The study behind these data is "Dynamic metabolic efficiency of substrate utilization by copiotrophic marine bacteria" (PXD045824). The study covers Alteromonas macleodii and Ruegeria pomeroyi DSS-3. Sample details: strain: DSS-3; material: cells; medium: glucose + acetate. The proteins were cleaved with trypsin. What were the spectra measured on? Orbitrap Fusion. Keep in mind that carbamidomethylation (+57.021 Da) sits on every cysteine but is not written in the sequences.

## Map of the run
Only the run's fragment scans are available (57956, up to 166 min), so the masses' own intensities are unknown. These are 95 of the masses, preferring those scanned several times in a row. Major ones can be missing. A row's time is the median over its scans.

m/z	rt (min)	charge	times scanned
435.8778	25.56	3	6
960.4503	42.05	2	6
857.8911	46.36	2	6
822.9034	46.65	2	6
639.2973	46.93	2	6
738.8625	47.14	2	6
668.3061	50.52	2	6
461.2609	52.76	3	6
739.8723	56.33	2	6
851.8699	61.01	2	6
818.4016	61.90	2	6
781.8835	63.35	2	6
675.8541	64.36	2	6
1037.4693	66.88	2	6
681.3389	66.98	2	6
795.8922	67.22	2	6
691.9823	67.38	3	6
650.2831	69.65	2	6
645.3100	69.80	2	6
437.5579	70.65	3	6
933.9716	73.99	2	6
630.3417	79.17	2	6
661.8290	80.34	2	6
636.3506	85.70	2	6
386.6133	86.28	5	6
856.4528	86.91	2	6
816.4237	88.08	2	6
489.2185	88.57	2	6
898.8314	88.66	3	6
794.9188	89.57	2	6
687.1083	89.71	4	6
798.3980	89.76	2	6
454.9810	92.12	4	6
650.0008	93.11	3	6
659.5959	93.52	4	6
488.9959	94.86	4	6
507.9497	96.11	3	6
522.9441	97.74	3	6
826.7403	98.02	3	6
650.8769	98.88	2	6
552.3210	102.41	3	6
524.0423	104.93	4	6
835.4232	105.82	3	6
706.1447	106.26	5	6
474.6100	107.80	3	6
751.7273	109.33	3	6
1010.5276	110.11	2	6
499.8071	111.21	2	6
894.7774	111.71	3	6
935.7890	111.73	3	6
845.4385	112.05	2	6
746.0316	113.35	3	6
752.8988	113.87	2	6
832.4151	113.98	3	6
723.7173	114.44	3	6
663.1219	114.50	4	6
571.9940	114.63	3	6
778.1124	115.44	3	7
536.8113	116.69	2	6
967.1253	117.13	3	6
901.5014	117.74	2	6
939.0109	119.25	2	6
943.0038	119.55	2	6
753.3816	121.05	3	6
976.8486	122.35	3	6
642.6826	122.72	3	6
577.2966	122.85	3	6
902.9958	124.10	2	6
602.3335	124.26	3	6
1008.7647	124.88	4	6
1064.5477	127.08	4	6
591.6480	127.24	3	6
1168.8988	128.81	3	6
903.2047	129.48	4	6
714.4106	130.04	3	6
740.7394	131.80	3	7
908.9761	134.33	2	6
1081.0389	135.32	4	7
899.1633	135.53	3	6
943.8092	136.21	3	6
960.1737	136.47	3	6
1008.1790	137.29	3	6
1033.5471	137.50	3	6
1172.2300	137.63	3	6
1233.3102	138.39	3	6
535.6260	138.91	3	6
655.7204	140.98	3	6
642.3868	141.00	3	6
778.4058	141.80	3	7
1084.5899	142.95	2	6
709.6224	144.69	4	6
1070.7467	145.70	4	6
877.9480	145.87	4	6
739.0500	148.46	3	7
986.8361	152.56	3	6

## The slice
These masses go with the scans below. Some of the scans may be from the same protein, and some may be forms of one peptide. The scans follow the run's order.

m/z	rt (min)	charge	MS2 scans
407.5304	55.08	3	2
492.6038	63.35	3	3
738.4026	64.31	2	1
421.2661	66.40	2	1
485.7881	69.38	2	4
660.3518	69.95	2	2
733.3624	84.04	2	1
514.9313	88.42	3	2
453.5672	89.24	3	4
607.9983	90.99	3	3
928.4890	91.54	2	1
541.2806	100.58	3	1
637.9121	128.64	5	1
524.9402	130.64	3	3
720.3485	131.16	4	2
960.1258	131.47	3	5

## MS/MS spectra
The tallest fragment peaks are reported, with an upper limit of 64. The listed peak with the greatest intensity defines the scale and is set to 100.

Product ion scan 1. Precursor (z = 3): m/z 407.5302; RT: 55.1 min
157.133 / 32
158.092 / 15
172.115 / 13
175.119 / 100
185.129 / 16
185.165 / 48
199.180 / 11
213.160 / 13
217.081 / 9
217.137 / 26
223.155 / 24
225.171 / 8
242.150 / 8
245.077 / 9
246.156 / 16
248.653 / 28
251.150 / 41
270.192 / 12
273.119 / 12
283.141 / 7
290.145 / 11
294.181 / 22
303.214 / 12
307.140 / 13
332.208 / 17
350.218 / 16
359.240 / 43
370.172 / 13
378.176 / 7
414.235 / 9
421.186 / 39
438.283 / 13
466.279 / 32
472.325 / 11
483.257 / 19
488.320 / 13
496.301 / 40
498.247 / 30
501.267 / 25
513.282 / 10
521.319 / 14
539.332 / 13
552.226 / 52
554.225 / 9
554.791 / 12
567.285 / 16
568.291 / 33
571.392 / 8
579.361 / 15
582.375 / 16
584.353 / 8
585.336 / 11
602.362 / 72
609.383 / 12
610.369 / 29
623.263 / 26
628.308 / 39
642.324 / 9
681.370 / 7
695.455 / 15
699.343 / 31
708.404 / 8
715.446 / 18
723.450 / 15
Identified fragments:
y1-NH3+ 158.092
y1+ 175.119
y2-NH3+ 273.119
b3-H2O+ 283.141
y2+ 290.145
b4+ 414.235
y3+ 421.186
b5-H2O+ 483.257
b5+ 501.267
y4+ 552.226
y5+ 623.263
Ranking: {"DKGLSPAMMDR": "99%"}
Likely co-fragmented peptide: RLPATALHLAR, 3+, precursor 406.92. Ions: y2+ 246.156, b2+ 270.192, y3+ 359.240, b4+ 438.283, y4+ 496.301, b5+ 539.332, y5+ 609.383, b6+ 610.369, b7+ 723.450

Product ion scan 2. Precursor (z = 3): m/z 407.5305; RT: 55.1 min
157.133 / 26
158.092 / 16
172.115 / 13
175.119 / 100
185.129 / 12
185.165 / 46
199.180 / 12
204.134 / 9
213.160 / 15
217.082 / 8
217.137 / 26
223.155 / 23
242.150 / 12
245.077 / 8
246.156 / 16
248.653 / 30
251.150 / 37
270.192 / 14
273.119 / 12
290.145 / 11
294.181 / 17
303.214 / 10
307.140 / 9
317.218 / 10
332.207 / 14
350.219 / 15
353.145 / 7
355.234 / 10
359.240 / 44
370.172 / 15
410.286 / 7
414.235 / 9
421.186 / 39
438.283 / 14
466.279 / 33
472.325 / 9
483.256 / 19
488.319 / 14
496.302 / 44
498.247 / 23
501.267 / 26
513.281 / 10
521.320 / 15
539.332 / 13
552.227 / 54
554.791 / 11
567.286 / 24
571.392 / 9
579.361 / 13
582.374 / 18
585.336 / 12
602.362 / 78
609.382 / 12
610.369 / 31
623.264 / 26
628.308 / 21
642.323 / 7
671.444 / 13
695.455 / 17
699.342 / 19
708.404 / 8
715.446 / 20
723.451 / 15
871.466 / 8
The same precursor as scan 1 and at about the same time. Recurring here: scan 1's b4+, b5+, y1+, y2+, y3+, y4+ and y5+.
Identified fragments:
y1-NH3+ 158.092
y1+ 175.119
y2-NH3+ 273.119
y2+ 290.145
b4+ 414.235
y3+ 421.186
b5-H2O+ 483.256
b5+ 501.267
y4+ 552.227
y5+ 623.264
Ranking: {"DKGLSPAMMDR": "99%"}
Likely co-fragmented peptide: RLPATALHLAR, 3+, precursor 406.92. Ions: y2+ 246.156, b2+ 270.192, y3+ 359.240, b4+ 438.283, y4+ 496.302, b5+ 539.332, y5+ 609.382, b6+ 610.369, b7+ 723.451

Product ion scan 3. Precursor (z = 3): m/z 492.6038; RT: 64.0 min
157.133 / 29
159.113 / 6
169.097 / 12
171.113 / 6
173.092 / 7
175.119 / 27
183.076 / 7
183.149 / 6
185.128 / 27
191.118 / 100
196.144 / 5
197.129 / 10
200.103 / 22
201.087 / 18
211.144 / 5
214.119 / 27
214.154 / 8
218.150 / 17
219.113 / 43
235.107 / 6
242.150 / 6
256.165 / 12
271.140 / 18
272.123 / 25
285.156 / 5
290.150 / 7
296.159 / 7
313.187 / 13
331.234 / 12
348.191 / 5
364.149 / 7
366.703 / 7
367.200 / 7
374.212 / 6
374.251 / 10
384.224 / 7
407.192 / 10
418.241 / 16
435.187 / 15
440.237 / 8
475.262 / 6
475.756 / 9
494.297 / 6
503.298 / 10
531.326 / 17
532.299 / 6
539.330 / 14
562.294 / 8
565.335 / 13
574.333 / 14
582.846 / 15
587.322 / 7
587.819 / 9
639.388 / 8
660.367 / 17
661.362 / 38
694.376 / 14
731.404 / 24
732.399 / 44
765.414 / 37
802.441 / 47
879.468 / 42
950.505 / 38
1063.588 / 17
Identified fragments:
y1+ 175.119
b3+ 214.119
int(AAQ) 271.140
int(AEA) 272.123
b4+ 285.156
int(AQL) 313.187
y7++ 366.703
y3+ 374.251
int(AAQL) 384.224
y8++ 440.237
y9++ 475.756
y4+ 503.298
y10++ 532.299
y5+ 574.333
y11-H2O++ 587.322
y11-NH3++ 587.819
y6+ 661.362
y14-NH3++ 694.376
y7+ 732.399
y8+ 879.468
y9+ 950.505
y10+ 1063.588
Ranking: {"AAAAQLAFASAEAKR": "99%"}
Likely co-fragmented peptide: AFAEAYIAK, 2+, precursor 492.26. Ions: y2+ 218.150, b2+ 219.113, b3+ 290.150, y3+ 331.234, y4+ 494.297, y5+ 565.335, y7+ 765.414

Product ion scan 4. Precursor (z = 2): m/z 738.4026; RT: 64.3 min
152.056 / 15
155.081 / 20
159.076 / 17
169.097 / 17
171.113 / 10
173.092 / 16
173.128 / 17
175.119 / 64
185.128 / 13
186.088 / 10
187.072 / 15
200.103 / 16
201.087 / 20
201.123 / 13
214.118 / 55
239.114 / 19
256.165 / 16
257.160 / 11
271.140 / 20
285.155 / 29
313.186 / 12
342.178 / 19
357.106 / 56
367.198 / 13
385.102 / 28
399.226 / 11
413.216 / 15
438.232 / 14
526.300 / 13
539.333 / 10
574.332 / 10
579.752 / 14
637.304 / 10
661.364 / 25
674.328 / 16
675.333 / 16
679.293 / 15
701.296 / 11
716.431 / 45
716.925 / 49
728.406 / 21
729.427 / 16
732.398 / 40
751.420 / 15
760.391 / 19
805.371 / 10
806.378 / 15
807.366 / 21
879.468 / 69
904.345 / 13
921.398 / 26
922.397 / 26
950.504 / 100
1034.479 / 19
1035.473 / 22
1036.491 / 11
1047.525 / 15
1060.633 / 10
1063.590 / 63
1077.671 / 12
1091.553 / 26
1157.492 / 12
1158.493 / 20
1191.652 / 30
The same neutral mass as scan 3, in a different charge state and at about the same time. The peaks in common include scan 3's b4+, y1+, y5+, y6+, y7+, y8+, y9+ and y10+.
Identified fragments:
y1+ 175.119
b3+ 214.118
a4+ 257.160
int(AAQ) 271.140
b4+ 285.155
int(AQL) 313.186
int(AAAQ) 342.178
b5+ 413.216
b6+ 526.300
y5+ 574.332
y6+ 661.364
y7+ 732.398
y8+ 879.468
y9+ 950.504
y10+ 1063.590
y11+ 1191.652
Ranking: {"AAAAQLAFASAEAKR": "99%"}

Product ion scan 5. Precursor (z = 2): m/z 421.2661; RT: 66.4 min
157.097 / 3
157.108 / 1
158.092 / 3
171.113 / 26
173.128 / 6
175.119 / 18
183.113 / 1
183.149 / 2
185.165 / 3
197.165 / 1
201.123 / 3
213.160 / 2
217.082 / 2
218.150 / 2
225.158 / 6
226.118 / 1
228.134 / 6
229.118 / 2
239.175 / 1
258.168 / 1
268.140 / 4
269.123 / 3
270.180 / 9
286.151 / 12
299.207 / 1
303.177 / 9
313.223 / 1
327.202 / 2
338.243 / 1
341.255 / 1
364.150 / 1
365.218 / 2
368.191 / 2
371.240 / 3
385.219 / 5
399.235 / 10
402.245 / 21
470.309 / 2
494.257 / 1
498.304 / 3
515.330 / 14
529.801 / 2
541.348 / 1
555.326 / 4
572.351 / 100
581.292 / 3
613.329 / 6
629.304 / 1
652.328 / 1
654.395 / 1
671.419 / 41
Identified fragments:
int(VG) 157.097
y1-H2O+ 157.108
y1-NH3+ 158.092
b2+ 171.113
y1+ 175.119
int(LV-CO) 185.165
int(LV) 213.160
int(VQ) 228.134
y4++ 258.168
b3+ 270.180
y2-NH3+ 286.151
a4+ 299.207
y2+ 303.177
b4+ 327.202
y3-NH3+ 385.219
y3+ 402.245
y4-NH3+ 498.304
y4+ 515.330
y5-NH3+ 555.326
y5+ 572.351
y6-NH3+ 654.395
y6+ 671.419
Ranking: {"GLVGLVQR": "99%"}

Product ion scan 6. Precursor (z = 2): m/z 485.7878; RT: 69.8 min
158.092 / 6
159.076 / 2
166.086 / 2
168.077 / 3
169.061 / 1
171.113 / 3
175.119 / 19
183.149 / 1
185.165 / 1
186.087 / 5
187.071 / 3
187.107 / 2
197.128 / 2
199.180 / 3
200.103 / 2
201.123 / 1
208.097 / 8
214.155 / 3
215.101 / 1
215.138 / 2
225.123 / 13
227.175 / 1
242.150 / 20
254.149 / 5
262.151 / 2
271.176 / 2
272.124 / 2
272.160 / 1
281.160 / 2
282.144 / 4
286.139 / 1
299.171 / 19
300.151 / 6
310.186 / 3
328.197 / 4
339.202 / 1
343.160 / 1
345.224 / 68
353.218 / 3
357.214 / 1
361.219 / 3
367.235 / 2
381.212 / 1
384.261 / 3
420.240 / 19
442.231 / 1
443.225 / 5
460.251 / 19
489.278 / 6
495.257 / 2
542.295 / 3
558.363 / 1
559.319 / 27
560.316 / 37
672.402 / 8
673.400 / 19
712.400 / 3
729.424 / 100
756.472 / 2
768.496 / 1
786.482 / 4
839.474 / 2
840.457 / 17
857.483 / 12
Identified fragments:
y1-NH3+ 158.092
int(GI) 171.113
y1+ 175.119
int(QG) 186.087
int(VD-CO) 187.107
a2+ 214.155
int(VD) 215.101
b2-NH3+ 225.123
b2+ 242.150
a3+ 271.176
int(VDG) 272.124
b3-H2O+ 281.160
b3-NH3+ 282.144
int(DGL) 286.139
b3+ 299.171
y3-NH3+ 328.197
y3+ 345.224
y8-H2O++ 420.240
y4-NH3+ 443.225
y4+ 460.251
y5-NH3+ 542.295
y5+ 559.319
y6+ 672.402
y7-NH3+ 712.400
y7+ 729.424
y8-H2O+ 839.474
y8-NH3+ 840.457
y8+ 857.483
Ranking: {"IQGIVDGLR": "99%"}
Likely co-fragmented peptide: ADLLAQVSR, 2+, precursor 486.78. Ions: b2+ 187.071, y2+ 262.151, y3+ 361.219, y4+ 489.278, y5+ 560.316, y6+ 673.400, y7+ 786.482

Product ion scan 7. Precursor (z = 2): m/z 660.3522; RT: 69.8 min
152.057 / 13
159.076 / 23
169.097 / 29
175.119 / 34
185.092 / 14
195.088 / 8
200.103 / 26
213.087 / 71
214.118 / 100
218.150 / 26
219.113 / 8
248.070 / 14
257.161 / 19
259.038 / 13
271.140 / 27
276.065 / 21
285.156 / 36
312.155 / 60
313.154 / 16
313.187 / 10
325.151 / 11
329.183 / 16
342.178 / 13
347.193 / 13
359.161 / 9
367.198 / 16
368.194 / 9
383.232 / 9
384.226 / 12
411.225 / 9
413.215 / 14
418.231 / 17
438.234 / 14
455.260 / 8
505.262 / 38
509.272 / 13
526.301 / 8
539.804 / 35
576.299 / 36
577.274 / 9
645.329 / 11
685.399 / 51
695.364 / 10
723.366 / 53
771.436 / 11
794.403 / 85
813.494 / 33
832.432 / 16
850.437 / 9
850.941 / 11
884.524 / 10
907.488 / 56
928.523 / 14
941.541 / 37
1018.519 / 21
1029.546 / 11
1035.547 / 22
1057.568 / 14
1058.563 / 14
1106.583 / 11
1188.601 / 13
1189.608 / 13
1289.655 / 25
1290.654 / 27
Against scan 3, the neutral mass is about 156.10 Da lighter. The peaks in common include that scan's b3+ and b4+. Shifted by that mass: scan 3's y3+ to 218.150 (y2+ here), y4+ to 347.193 (y3+ here), y5+ to 418.231 (y4+ here), y6+ to 505.262 (y5+ here), y7+ to 576.299 (y6+ here).
Identified fragments:
b3+ 214.118
y2+ 218.150
a4+ 257.161
int(AAQ) 271.140
b4+ 285.156
int(AQL) 313.187
y3-H2O+ 329.183
int(AAAQ) 342.178
y3+ 347.193
int(AAQL) 384.226
b5+ 413.215
y4+ 418.231
y5+ 505.262
b6-NH3+ 509.272
b6+ 526.301
y6+ 576.299
y7+ 723.366
y8+ 794.403
y9+ 907.488
y10-NH3+ 1018.519
y10+ 1035.547
y11+ 1106.583
Ranking: {"AAAAQLAFASAEAK": "99%"}
Likely co-fragmented peptide: DCPDVVTMEDKPSQVVR, 3+, precursor 658.98. Ions: y1+ 175.119, b2+ 276.065, y6+ 685.399, y7+ 813.494, y8+ 928.523, y9+ 1057.568, y10+ 1188.601, y11+ 1289.655

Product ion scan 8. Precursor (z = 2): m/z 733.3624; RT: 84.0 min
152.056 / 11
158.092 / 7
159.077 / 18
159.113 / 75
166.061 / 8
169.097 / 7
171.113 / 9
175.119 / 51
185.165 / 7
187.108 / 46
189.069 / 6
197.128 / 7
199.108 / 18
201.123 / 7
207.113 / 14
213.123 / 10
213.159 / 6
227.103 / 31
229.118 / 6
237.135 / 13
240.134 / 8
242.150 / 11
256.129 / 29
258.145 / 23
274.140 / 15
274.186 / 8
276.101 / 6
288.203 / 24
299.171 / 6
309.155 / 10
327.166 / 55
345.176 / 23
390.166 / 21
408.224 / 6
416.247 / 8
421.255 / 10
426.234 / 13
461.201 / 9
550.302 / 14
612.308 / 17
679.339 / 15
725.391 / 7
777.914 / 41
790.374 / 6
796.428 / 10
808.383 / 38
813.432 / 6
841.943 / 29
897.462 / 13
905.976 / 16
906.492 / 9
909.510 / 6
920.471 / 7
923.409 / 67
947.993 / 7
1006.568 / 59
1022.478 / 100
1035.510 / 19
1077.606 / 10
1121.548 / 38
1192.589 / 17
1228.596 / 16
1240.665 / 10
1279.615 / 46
Identified fragments:
y1-NH3+ 158.092
int(SA) 159.077
a2+ 159.113
b2-H2O+ 169.097
int(AV) 171.113
y1+ 175.119
b2+ 187.108
int(VSA-H2O) 240.134
b3-H2O+ 256.129
int(VSA) 258.145
b3+ 274.140
y2+ 274.186
b4-H2O+ 327.166
b4+ 345.176
y3+ 421.255
b5-H2O+ 426.234
y4+ 550.302
y5+ 679.339
y6-H2O+ 790.374
y6+ 808.383
y7+ 923.409
y8+ 1022.478
y9+ 1121.548
y10+ 1192.589
y11+ 1279.615
Ranking: {"SVSAVVDEEEFVR": "99%"}

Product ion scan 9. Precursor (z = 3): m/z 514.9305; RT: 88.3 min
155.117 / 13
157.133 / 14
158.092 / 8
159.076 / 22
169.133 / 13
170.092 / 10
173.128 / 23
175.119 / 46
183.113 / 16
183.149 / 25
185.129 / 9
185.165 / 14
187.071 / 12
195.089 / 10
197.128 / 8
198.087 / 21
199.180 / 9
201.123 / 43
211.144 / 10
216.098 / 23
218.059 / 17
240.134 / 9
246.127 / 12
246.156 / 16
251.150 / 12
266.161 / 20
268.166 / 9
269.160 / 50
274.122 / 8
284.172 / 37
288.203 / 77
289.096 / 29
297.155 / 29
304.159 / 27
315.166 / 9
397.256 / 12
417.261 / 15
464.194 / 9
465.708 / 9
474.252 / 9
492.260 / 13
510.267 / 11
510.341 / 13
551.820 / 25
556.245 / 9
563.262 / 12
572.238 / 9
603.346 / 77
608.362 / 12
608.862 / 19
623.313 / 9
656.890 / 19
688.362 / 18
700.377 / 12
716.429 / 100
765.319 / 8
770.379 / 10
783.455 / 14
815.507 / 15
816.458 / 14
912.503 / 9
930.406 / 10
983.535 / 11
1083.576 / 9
Identified fragments:
b2+ 159.076
y2-H2O+ 266.161
y2+ 284.172
y3+ 397.256
y4+ 510.341
y6+ 783.455
y7+ 912.503
y8+ 983.535
Ranking: {"TGICGAAECLLIHK": "90%"}

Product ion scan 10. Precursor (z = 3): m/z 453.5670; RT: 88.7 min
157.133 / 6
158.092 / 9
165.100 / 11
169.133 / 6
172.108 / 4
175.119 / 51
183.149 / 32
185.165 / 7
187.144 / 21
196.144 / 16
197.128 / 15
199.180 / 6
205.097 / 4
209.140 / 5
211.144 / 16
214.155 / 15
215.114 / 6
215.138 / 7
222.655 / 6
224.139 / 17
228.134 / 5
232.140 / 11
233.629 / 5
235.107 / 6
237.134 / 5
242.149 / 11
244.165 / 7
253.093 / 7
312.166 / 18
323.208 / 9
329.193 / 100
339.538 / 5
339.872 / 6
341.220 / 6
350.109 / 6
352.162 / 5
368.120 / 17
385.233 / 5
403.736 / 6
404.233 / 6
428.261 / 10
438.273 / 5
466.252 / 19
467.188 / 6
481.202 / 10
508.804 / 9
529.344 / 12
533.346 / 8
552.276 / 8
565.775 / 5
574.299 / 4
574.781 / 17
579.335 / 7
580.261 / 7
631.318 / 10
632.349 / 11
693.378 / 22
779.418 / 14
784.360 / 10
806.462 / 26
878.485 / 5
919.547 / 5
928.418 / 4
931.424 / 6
Identified fragments:
y1-NH3+ 158.092
y3++ 165.100
y1+ 175.119
y2-NH3+ 215.114
y2+ 232.140
y3-NH3+ 312.166
y3+ 329.193
int(DHV) 352.162
int(DDH) 368.120
y4+ 428.261
int(DDHV) 467.188
b4+ 481.202
y6+ 632.349
y7+ 779.418
b7+ 784.360
y8+ 878.485
b8+ 931.424
Ranking: {"IDDHVFGFVPGR": "99%"}

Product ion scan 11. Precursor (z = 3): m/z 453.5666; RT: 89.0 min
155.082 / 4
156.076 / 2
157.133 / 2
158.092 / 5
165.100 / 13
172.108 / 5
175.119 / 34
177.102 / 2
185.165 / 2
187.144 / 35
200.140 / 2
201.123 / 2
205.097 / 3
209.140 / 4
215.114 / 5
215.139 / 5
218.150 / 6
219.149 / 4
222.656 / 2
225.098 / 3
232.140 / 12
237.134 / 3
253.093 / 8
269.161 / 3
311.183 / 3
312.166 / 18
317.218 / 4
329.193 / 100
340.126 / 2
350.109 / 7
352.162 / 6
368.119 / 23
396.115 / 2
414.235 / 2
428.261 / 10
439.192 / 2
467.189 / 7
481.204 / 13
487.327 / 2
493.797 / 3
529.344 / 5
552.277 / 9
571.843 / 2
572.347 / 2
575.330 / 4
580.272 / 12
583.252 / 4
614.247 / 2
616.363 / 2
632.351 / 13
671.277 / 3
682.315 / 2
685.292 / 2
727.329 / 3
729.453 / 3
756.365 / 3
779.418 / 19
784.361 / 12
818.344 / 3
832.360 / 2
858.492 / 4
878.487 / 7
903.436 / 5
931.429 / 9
The same precursor as scan 10 and at about the same time. The peaks in common include that scan's y1+, y2+, y3+, y3++, y4+, y6+, y7+ and y8+.
Identified fragments:
int(PG) 155.082
y1-NH3+ 158.092
y3++ 165.100
y1+ 175.119
int(FG-CO) 177.102
a2+ 201.123
int(FG) 205.097
int(HV-CO) 209.140
y2-NH3+ 215.114
int(DH-CO) 225.098
y2+ 232.140
int(HV) 237.134
int(DH) 253.093
y3-H2O+ 311.183
y3-NH3+ 312.166
y3+ 329.193
int(DHV) 352.162
int(DDH) 368.119
y4+ 428.261
int(DDHV) 467.189
b4+ 481.204
a5+ 552.277
y5+ 575.330
b5+ 580.272
y6+ 632.351
a7+ 756.365
y7+ 779.418
b7+ 784.361
y8+ 878.487
a8+ 903.436
b8+ 931.429
Ranking: {"IDDHVFGFVPGR": "99%"}

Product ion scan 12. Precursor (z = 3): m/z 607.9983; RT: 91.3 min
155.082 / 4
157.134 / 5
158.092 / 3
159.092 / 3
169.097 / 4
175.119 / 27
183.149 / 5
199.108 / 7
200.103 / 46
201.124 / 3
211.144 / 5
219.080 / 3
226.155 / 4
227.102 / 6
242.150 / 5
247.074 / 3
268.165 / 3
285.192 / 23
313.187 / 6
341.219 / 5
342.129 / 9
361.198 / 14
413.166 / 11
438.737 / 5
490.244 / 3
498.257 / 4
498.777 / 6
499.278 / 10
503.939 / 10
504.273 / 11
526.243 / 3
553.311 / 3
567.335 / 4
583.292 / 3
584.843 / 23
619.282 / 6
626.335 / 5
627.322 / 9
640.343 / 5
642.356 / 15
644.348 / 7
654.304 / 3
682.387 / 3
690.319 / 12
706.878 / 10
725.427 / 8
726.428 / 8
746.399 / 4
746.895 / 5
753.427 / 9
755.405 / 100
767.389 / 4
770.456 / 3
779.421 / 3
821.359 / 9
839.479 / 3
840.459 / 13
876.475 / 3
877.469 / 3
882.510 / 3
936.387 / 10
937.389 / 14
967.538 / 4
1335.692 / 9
Identified fragments:
y1-NH3+ 158.092
y1+ 175.119
int(LP-CO) 183.149
int(PT) 199.108
b3+ 200.103
int(LP) 211.144
int(PE) 227.102
int(IQ) 242.150
int(GLP) 268.165
a4+ 285.192
b4+ 313.187
int(QLV) 341.219
int(PED) 342.129
int(PEDA) 413.166
y10++ 584.843
y5-H2O+ 626.335
y5-NH3+ 627.322
y11++ 642.356
y5+ 644.348
b7+ 654.304
y12++ 706.878
y13-H2O++ 746.399
y13-NH3++ 746.895
y13++ 755.405
y7-NH3+ 839.479
y15++ 840.459
y8-NH3+ 967.538
Ranking: {"AAGLPEDAIQLVPTRDR": "99%"}

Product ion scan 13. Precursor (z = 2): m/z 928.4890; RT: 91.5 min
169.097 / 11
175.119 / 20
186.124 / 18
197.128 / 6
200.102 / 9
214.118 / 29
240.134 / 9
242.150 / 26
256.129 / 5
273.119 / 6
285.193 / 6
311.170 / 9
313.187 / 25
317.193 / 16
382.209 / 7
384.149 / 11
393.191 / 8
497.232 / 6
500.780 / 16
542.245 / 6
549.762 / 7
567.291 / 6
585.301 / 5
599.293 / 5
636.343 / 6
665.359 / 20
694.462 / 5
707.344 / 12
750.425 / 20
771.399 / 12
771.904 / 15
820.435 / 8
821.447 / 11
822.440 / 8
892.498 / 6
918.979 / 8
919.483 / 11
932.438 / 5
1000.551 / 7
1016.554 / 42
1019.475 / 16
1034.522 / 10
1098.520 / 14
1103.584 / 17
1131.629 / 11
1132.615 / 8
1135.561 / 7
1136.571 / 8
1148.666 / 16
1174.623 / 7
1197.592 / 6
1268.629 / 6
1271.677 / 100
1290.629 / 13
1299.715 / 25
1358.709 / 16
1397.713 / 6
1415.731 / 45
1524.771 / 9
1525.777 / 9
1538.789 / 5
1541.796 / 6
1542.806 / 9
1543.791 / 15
Identified fragments:
int(PA) 169.097
y1+ 175.119
int(PV) 197.128
int(AQ) 200.102
b3+ 242.150
int(SPA) 256.129
int(QGS) 273.119
a4+ 285.193
b4+ 313.187
y3+ 393.191
b7-H2O+ 567.291
b7+ 585.301
y12++ 636.343
y6+ 707.344
y7+ 820.435
precursor-H2O++ 919.483
y9+ 1016.554
y10+ 1103.584
y11+ 1174.623
y12+ 1271.677
y13+ 1358.709
y14-H2O+ 1397.713
y14+ 1415.731
y15-H2O+ 1525.777
y15+ 1543.791
Ranking: {"GALAQGSPASPVLSNISMR": "99%"}

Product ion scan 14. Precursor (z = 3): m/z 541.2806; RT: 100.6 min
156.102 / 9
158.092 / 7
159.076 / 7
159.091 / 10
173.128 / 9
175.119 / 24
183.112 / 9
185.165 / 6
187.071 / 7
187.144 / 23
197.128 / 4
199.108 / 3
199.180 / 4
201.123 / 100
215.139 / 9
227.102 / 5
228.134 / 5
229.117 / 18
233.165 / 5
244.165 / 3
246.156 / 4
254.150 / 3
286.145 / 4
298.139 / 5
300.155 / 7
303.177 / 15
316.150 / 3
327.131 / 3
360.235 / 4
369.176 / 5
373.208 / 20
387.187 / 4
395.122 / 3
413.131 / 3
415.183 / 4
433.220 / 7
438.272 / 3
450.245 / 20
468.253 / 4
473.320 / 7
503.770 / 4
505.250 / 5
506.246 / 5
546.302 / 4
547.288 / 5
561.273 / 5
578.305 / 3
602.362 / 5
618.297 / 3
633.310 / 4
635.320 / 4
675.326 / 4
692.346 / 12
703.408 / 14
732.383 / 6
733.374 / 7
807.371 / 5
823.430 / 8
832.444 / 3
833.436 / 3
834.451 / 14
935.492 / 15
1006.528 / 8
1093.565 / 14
Identified fragments:
y1-NH3+ 158.092
int(SA) 159.076
y1+ 175.119
int(AD) 187.071
a2+ 201.123
b2+ 229.117
int(DIS-H2O) 298.139
b3+ 300.155
int(DIS) 316.150
y3+ 360.235
int(ISAT) 373.208
a4+ 387.187
b4+ 415.183
y8++ 468.253
y4+ 473.320
y9++ 503.770
y10++ 547.288
y5+ 602.362
y6+ 703.408
y7+ 834.451
y8+ 935.492
y9+ 1006.528
y10+ 1093.565
Ranking: {"DIADISATMTELGKR with an M+1 precursor": "99%"}

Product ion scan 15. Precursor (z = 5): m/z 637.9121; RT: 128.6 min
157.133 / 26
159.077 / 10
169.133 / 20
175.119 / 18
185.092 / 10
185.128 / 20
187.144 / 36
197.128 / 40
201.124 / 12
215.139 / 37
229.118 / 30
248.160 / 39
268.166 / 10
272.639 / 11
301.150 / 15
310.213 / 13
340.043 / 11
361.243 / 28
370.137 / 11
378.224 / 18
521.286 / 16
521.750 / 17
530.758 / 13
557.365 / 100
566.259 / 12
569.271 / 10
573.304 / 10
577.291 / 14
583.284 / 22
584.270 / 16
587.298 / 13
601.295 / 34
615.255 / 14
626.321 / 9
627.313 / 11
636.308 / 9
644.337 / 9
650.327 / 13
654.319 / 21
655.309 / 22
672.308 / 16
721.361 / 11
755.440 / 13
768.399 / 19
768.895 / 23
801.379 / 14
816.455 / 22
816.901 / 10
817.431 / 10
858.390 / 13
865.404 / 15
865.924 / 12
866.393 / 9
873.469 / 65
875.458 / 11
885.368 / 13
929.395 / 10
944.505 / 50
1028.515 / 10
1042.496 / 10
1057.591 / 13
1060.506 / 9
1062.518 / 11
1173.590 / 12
Identified fragments: none made
Ranking: no peptide assigned

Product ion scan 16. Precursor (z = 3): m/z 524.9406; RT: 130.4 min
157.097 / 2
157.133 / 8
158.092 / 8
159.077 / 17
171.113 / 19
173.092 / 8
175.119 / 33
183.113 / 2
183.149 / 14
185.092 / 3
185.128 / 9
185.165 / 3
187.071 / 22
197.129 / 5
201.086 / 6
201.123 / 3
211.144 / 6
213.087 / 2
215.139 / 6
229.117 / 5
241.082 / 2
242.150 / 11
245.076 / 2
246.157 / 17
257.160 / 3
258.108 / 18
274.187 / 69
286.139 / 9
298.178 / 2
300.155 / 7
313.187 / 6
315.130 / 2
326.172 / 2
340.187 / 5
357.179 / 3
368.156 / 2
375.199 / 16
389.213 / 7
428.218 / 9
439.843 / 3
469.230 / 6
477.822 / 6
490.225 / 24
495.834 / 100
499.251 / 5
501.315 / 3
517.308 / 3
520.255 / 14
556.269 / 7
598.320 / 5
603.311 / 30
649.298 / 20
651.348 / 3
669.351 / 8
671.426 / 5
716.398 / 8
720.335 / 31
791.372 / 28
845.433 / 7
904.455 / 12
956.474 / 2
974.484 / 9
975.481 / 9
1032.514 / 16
Identified fragments:
int(AL-CO) 157.133
y1-NH3+ 158.092
int(DA-CO) 159.077
b2+ 171.113
int(AE-CO) 173.092
y1+ 175.119
int(AL) 185.128
int(DA) 187.071
int(AE) 201.086
int(ID-CO) 201.123
int(ID) 229.117
int(ALG) 242.150
y2-NH3+ 257.160
int(DAA) 258.108
y2+ 274.187
b3+ 286.139
int(IDA) 300.155
int(AALG) 313.187
b4+ 357.179
y3+ 389.213
b5+ 428.218
y4+ 520.255
b7+ 598.320
y5+ 649.298
b8-H2O+ 651.348
b8+ 669.351
y6+ 720.335
y7+ 791.372
y8+ 904.455
y10+ 1032.514
Ranking: {"GIDAALGALAAEMDVR": "99%"}

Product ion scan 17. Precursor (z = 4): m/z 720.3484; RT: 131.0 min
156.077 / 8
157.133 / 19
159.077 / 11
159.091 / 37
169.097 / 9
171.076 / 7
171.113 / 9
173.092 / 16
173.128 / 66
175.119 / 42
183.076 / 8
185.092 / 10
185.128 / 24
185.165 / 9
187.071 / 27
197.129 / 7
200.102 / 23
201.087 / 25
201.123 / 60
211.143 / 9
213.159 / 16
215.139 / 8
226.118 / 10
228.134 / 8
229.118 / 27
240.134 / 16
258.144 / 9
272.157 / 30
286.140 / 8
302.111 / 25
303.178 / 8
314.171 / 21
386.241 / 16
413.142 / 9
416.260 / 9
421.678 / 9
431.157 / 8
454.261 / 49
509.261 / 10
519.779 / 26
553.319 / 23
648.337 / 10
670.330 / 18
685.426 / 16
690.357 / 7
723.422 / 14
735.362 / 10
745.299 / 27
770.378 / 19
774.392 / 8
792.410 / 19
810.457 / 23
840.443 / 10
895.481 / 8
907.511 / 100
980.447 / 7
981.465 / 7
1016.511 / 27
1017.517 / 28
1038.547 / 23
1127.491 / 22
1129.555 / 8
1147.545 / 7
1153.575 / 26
Identified fragments:
int(LA-CO) 157.133
int(AD-CO) 159.077
W immonium 159.091
int(VA) 171.113
int(AE-CO) 173.092
a2+ 173.128
y1+ 175.119
int(AE-H2O) 183.076
int(PS) 185.092
int(LA) 185.128
int(VL-CO) 185.165
int(AD) 187.071
int(PV) 197.129
int(AE) 201.087
b2+ 201.123
int(VL) 213.159
int(EV) 229.118
int(SGI-H2O) 240.134
int(SGI) 258.144
b3+ 272.157
int(VAD) 286.140
int(WD) 302.111
y2+ 303.178
int(LAE) 314.171
int(EWD-H2O) 413.142
y3+ 416.260
int(EWD) 431.157
y8++ 454.261
y9++ 519.779
y4+ 553.319
y11++ 670.330
y6+ 723.422
b7+ 745.299
y13++ 770.378
y7+ 810.457
y8+ 907.511
b10-H2O+ 980.447
y9+ 1038.547
b11+ 1127.491
y10+ 1153.575
Ranking: {"TVADQDDPVGEVLAEWDMPSGIHIQR": "99%"}

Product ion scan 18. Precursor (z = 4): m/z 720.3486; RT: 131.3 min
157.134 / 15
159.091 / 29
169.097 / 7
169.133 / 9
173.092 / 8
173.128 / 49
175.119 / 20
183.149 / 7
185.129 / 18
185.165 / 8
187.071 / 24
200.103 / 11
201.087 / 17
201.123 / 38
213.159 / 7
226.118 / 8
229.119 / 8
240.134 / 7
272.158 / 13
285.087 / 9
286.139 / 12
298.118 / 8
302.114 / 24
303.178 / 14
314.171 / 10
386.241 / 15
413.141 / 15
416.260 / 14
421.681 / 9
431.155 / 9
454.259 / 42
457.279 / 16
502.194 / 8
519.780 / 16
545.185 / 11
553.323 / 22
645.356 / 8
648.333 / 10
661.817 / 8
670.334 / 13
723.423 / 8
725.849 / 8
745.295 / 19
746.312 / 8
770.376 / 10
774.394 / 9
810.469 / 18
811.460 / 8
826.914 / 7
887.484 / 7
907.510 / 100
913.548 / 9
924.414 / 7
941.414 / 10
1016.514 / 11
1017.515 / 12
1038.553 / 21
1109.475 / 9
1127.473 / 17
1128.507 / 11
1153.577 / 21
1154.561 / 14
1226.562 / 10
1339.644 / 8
Same precursor as scan 17 and at about the same time. Recurring here: scan 17's y7+, y8+, y8++, y9+, y9++, y10+, y11++ and y13++.
Identified fragments:
int(LA-CO) 157.134
W immonium 159.091
int(AE-CO) 173.092
a2+ 173.128
y1+ 175.119
int(LA) 185.129
int(VL-CO) 185.165
int(AD) 187.071
int(AE) 201.087
b2+ 201.123
int(VL) 213.159
int(EV) 229.119
b3+ 272.158
int(VAD) 286.139
int(WD) 302.114
y2+ 303.178
int(LAE) 314.171
y3+ 416.260
int(EWD) 431.155
y8++ 454.259
int(AEWD) 502.194
y9++ 519.780
y4+ 553.323
y11-NH3++ 661.817
y11++ 670.334
y6+ 723.423
y12-H2O++ 725.849
b7+ 745.295
y13++ 770.376
y7+ 810.469
y14++ 826.914
y8+ 907.510
b9+ 941.414
y9+ 1038.553
b11-H2O+ 1109.475
b11+ 1127.473
y10+ 1153.577
b12+ 1226.562
b13+ 1339.644
Ranking: {"TVADQDDPVGEVLAEWDMPSGIHIQR": "99%"}

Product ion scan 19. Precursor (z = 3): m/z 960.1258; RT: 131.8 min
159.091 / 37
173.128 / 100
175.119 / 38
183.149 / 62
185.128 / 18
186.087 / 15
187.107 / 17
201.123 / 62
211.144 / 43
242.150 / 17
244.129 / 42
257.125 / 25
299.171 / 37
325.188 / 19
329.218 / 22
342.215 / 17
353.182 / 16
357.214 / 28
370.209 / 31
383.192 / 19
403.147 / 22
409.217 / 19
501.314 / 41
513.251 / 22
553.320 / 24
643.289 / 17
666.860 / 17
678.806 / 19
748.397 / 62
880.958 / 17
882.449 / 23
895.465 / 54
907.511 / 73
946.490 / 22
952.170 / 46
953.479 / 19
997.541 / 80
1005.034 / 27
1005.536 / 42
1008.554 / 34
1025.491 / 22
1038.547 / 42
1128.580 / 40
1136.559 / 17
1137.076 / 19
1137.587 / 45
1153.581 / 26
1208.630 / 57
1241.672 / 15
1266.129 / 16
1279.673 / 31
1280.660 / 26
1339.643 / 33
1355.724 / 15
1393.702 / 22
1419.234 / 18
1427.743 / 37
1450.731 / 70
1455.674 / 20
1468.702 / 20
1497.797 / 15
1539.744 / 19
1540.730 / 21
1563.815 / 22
Same neutral mass as scan 17, at another charge. The peaks in common include scan 17's b2+, y1+, y4+, y8+, y9+ and y10+.
Identified fragments:
W immonium 159.091
a2+ 173.128
y1+ 175.119
b2+ 201.123
int(PVGE) 383.192
y4+ 553.320
y8+ 907.511
y9+ 1038.547
y10-NH3+ 1136.559
y10+ 1153.581
b13+ 1339.643
y12+ 1468.702
Ranking: {"TVADQDDPVGEVLAEWDMPSGIHIQR": "90%"}

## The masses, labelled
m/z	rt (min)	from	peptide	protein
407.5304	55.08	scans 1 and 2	DKGLSPAMMDR	proA
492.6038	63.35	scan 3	AAAAQLAFASAEAKR	proA
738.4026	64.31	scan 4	AAAAQLAFASAEAKR	proA
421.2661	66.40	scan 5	GLVGLVQR	proA
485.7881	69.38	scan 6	IQGIVDGLR	proA
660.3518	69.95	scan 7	AAAAQLAFASAEAK	proA
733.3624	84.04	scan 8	SVSAVVDEEEFVR	RNA-directed DNA polymerase (Q5LUK7)
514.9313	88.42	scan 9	TGICGAAECLLIHK	proA
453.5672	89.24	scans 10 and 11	IDDHVFGFVPGR	RNA-directed DNA polymerase (Q5LUK7)
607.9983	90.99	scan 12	AAGLPEDAIQLVPTRDR	proA
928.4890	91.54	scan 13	GALAQGSPASPVLSNISMR	RNA-directed DNA polymerase (Q5LUK7)
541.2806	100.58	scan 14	DIADISATMTELGKR with an M+1 precursor	proA
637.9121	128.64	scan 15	unassigned	-
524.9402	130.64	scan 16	GIDAALGALAAEMDVR	RNA-directed DNA polymerase (Q5LUK7)
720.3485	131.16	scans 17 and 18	TVADQDDPVGEVLAEWDMPSGIHIQR	proA
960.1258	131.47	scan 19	TVADQDDPVGEVLAEWDMPSGIHIQR	proA

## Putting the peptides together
- Scans 1, 2, 3, 4, 5, 6, 7, 9, 12, 14, 17, 18 and 19: 9 peptides of Gamma-glutamyl phosphate reductase (proA, Q5LRY6). These scans cover residues 3-17, 20-34, 64-74, 82-116, 174-190, 213-220 and 259-272 of its 417 residues.
- Scans 8, 10, 11, 13 and 16: 4 peptides of RNA-directed DNA polymerase (SPO1047, Q5LUK7). These scans cover residues 24-36, 114-125 and 182-216 of its 322 residues.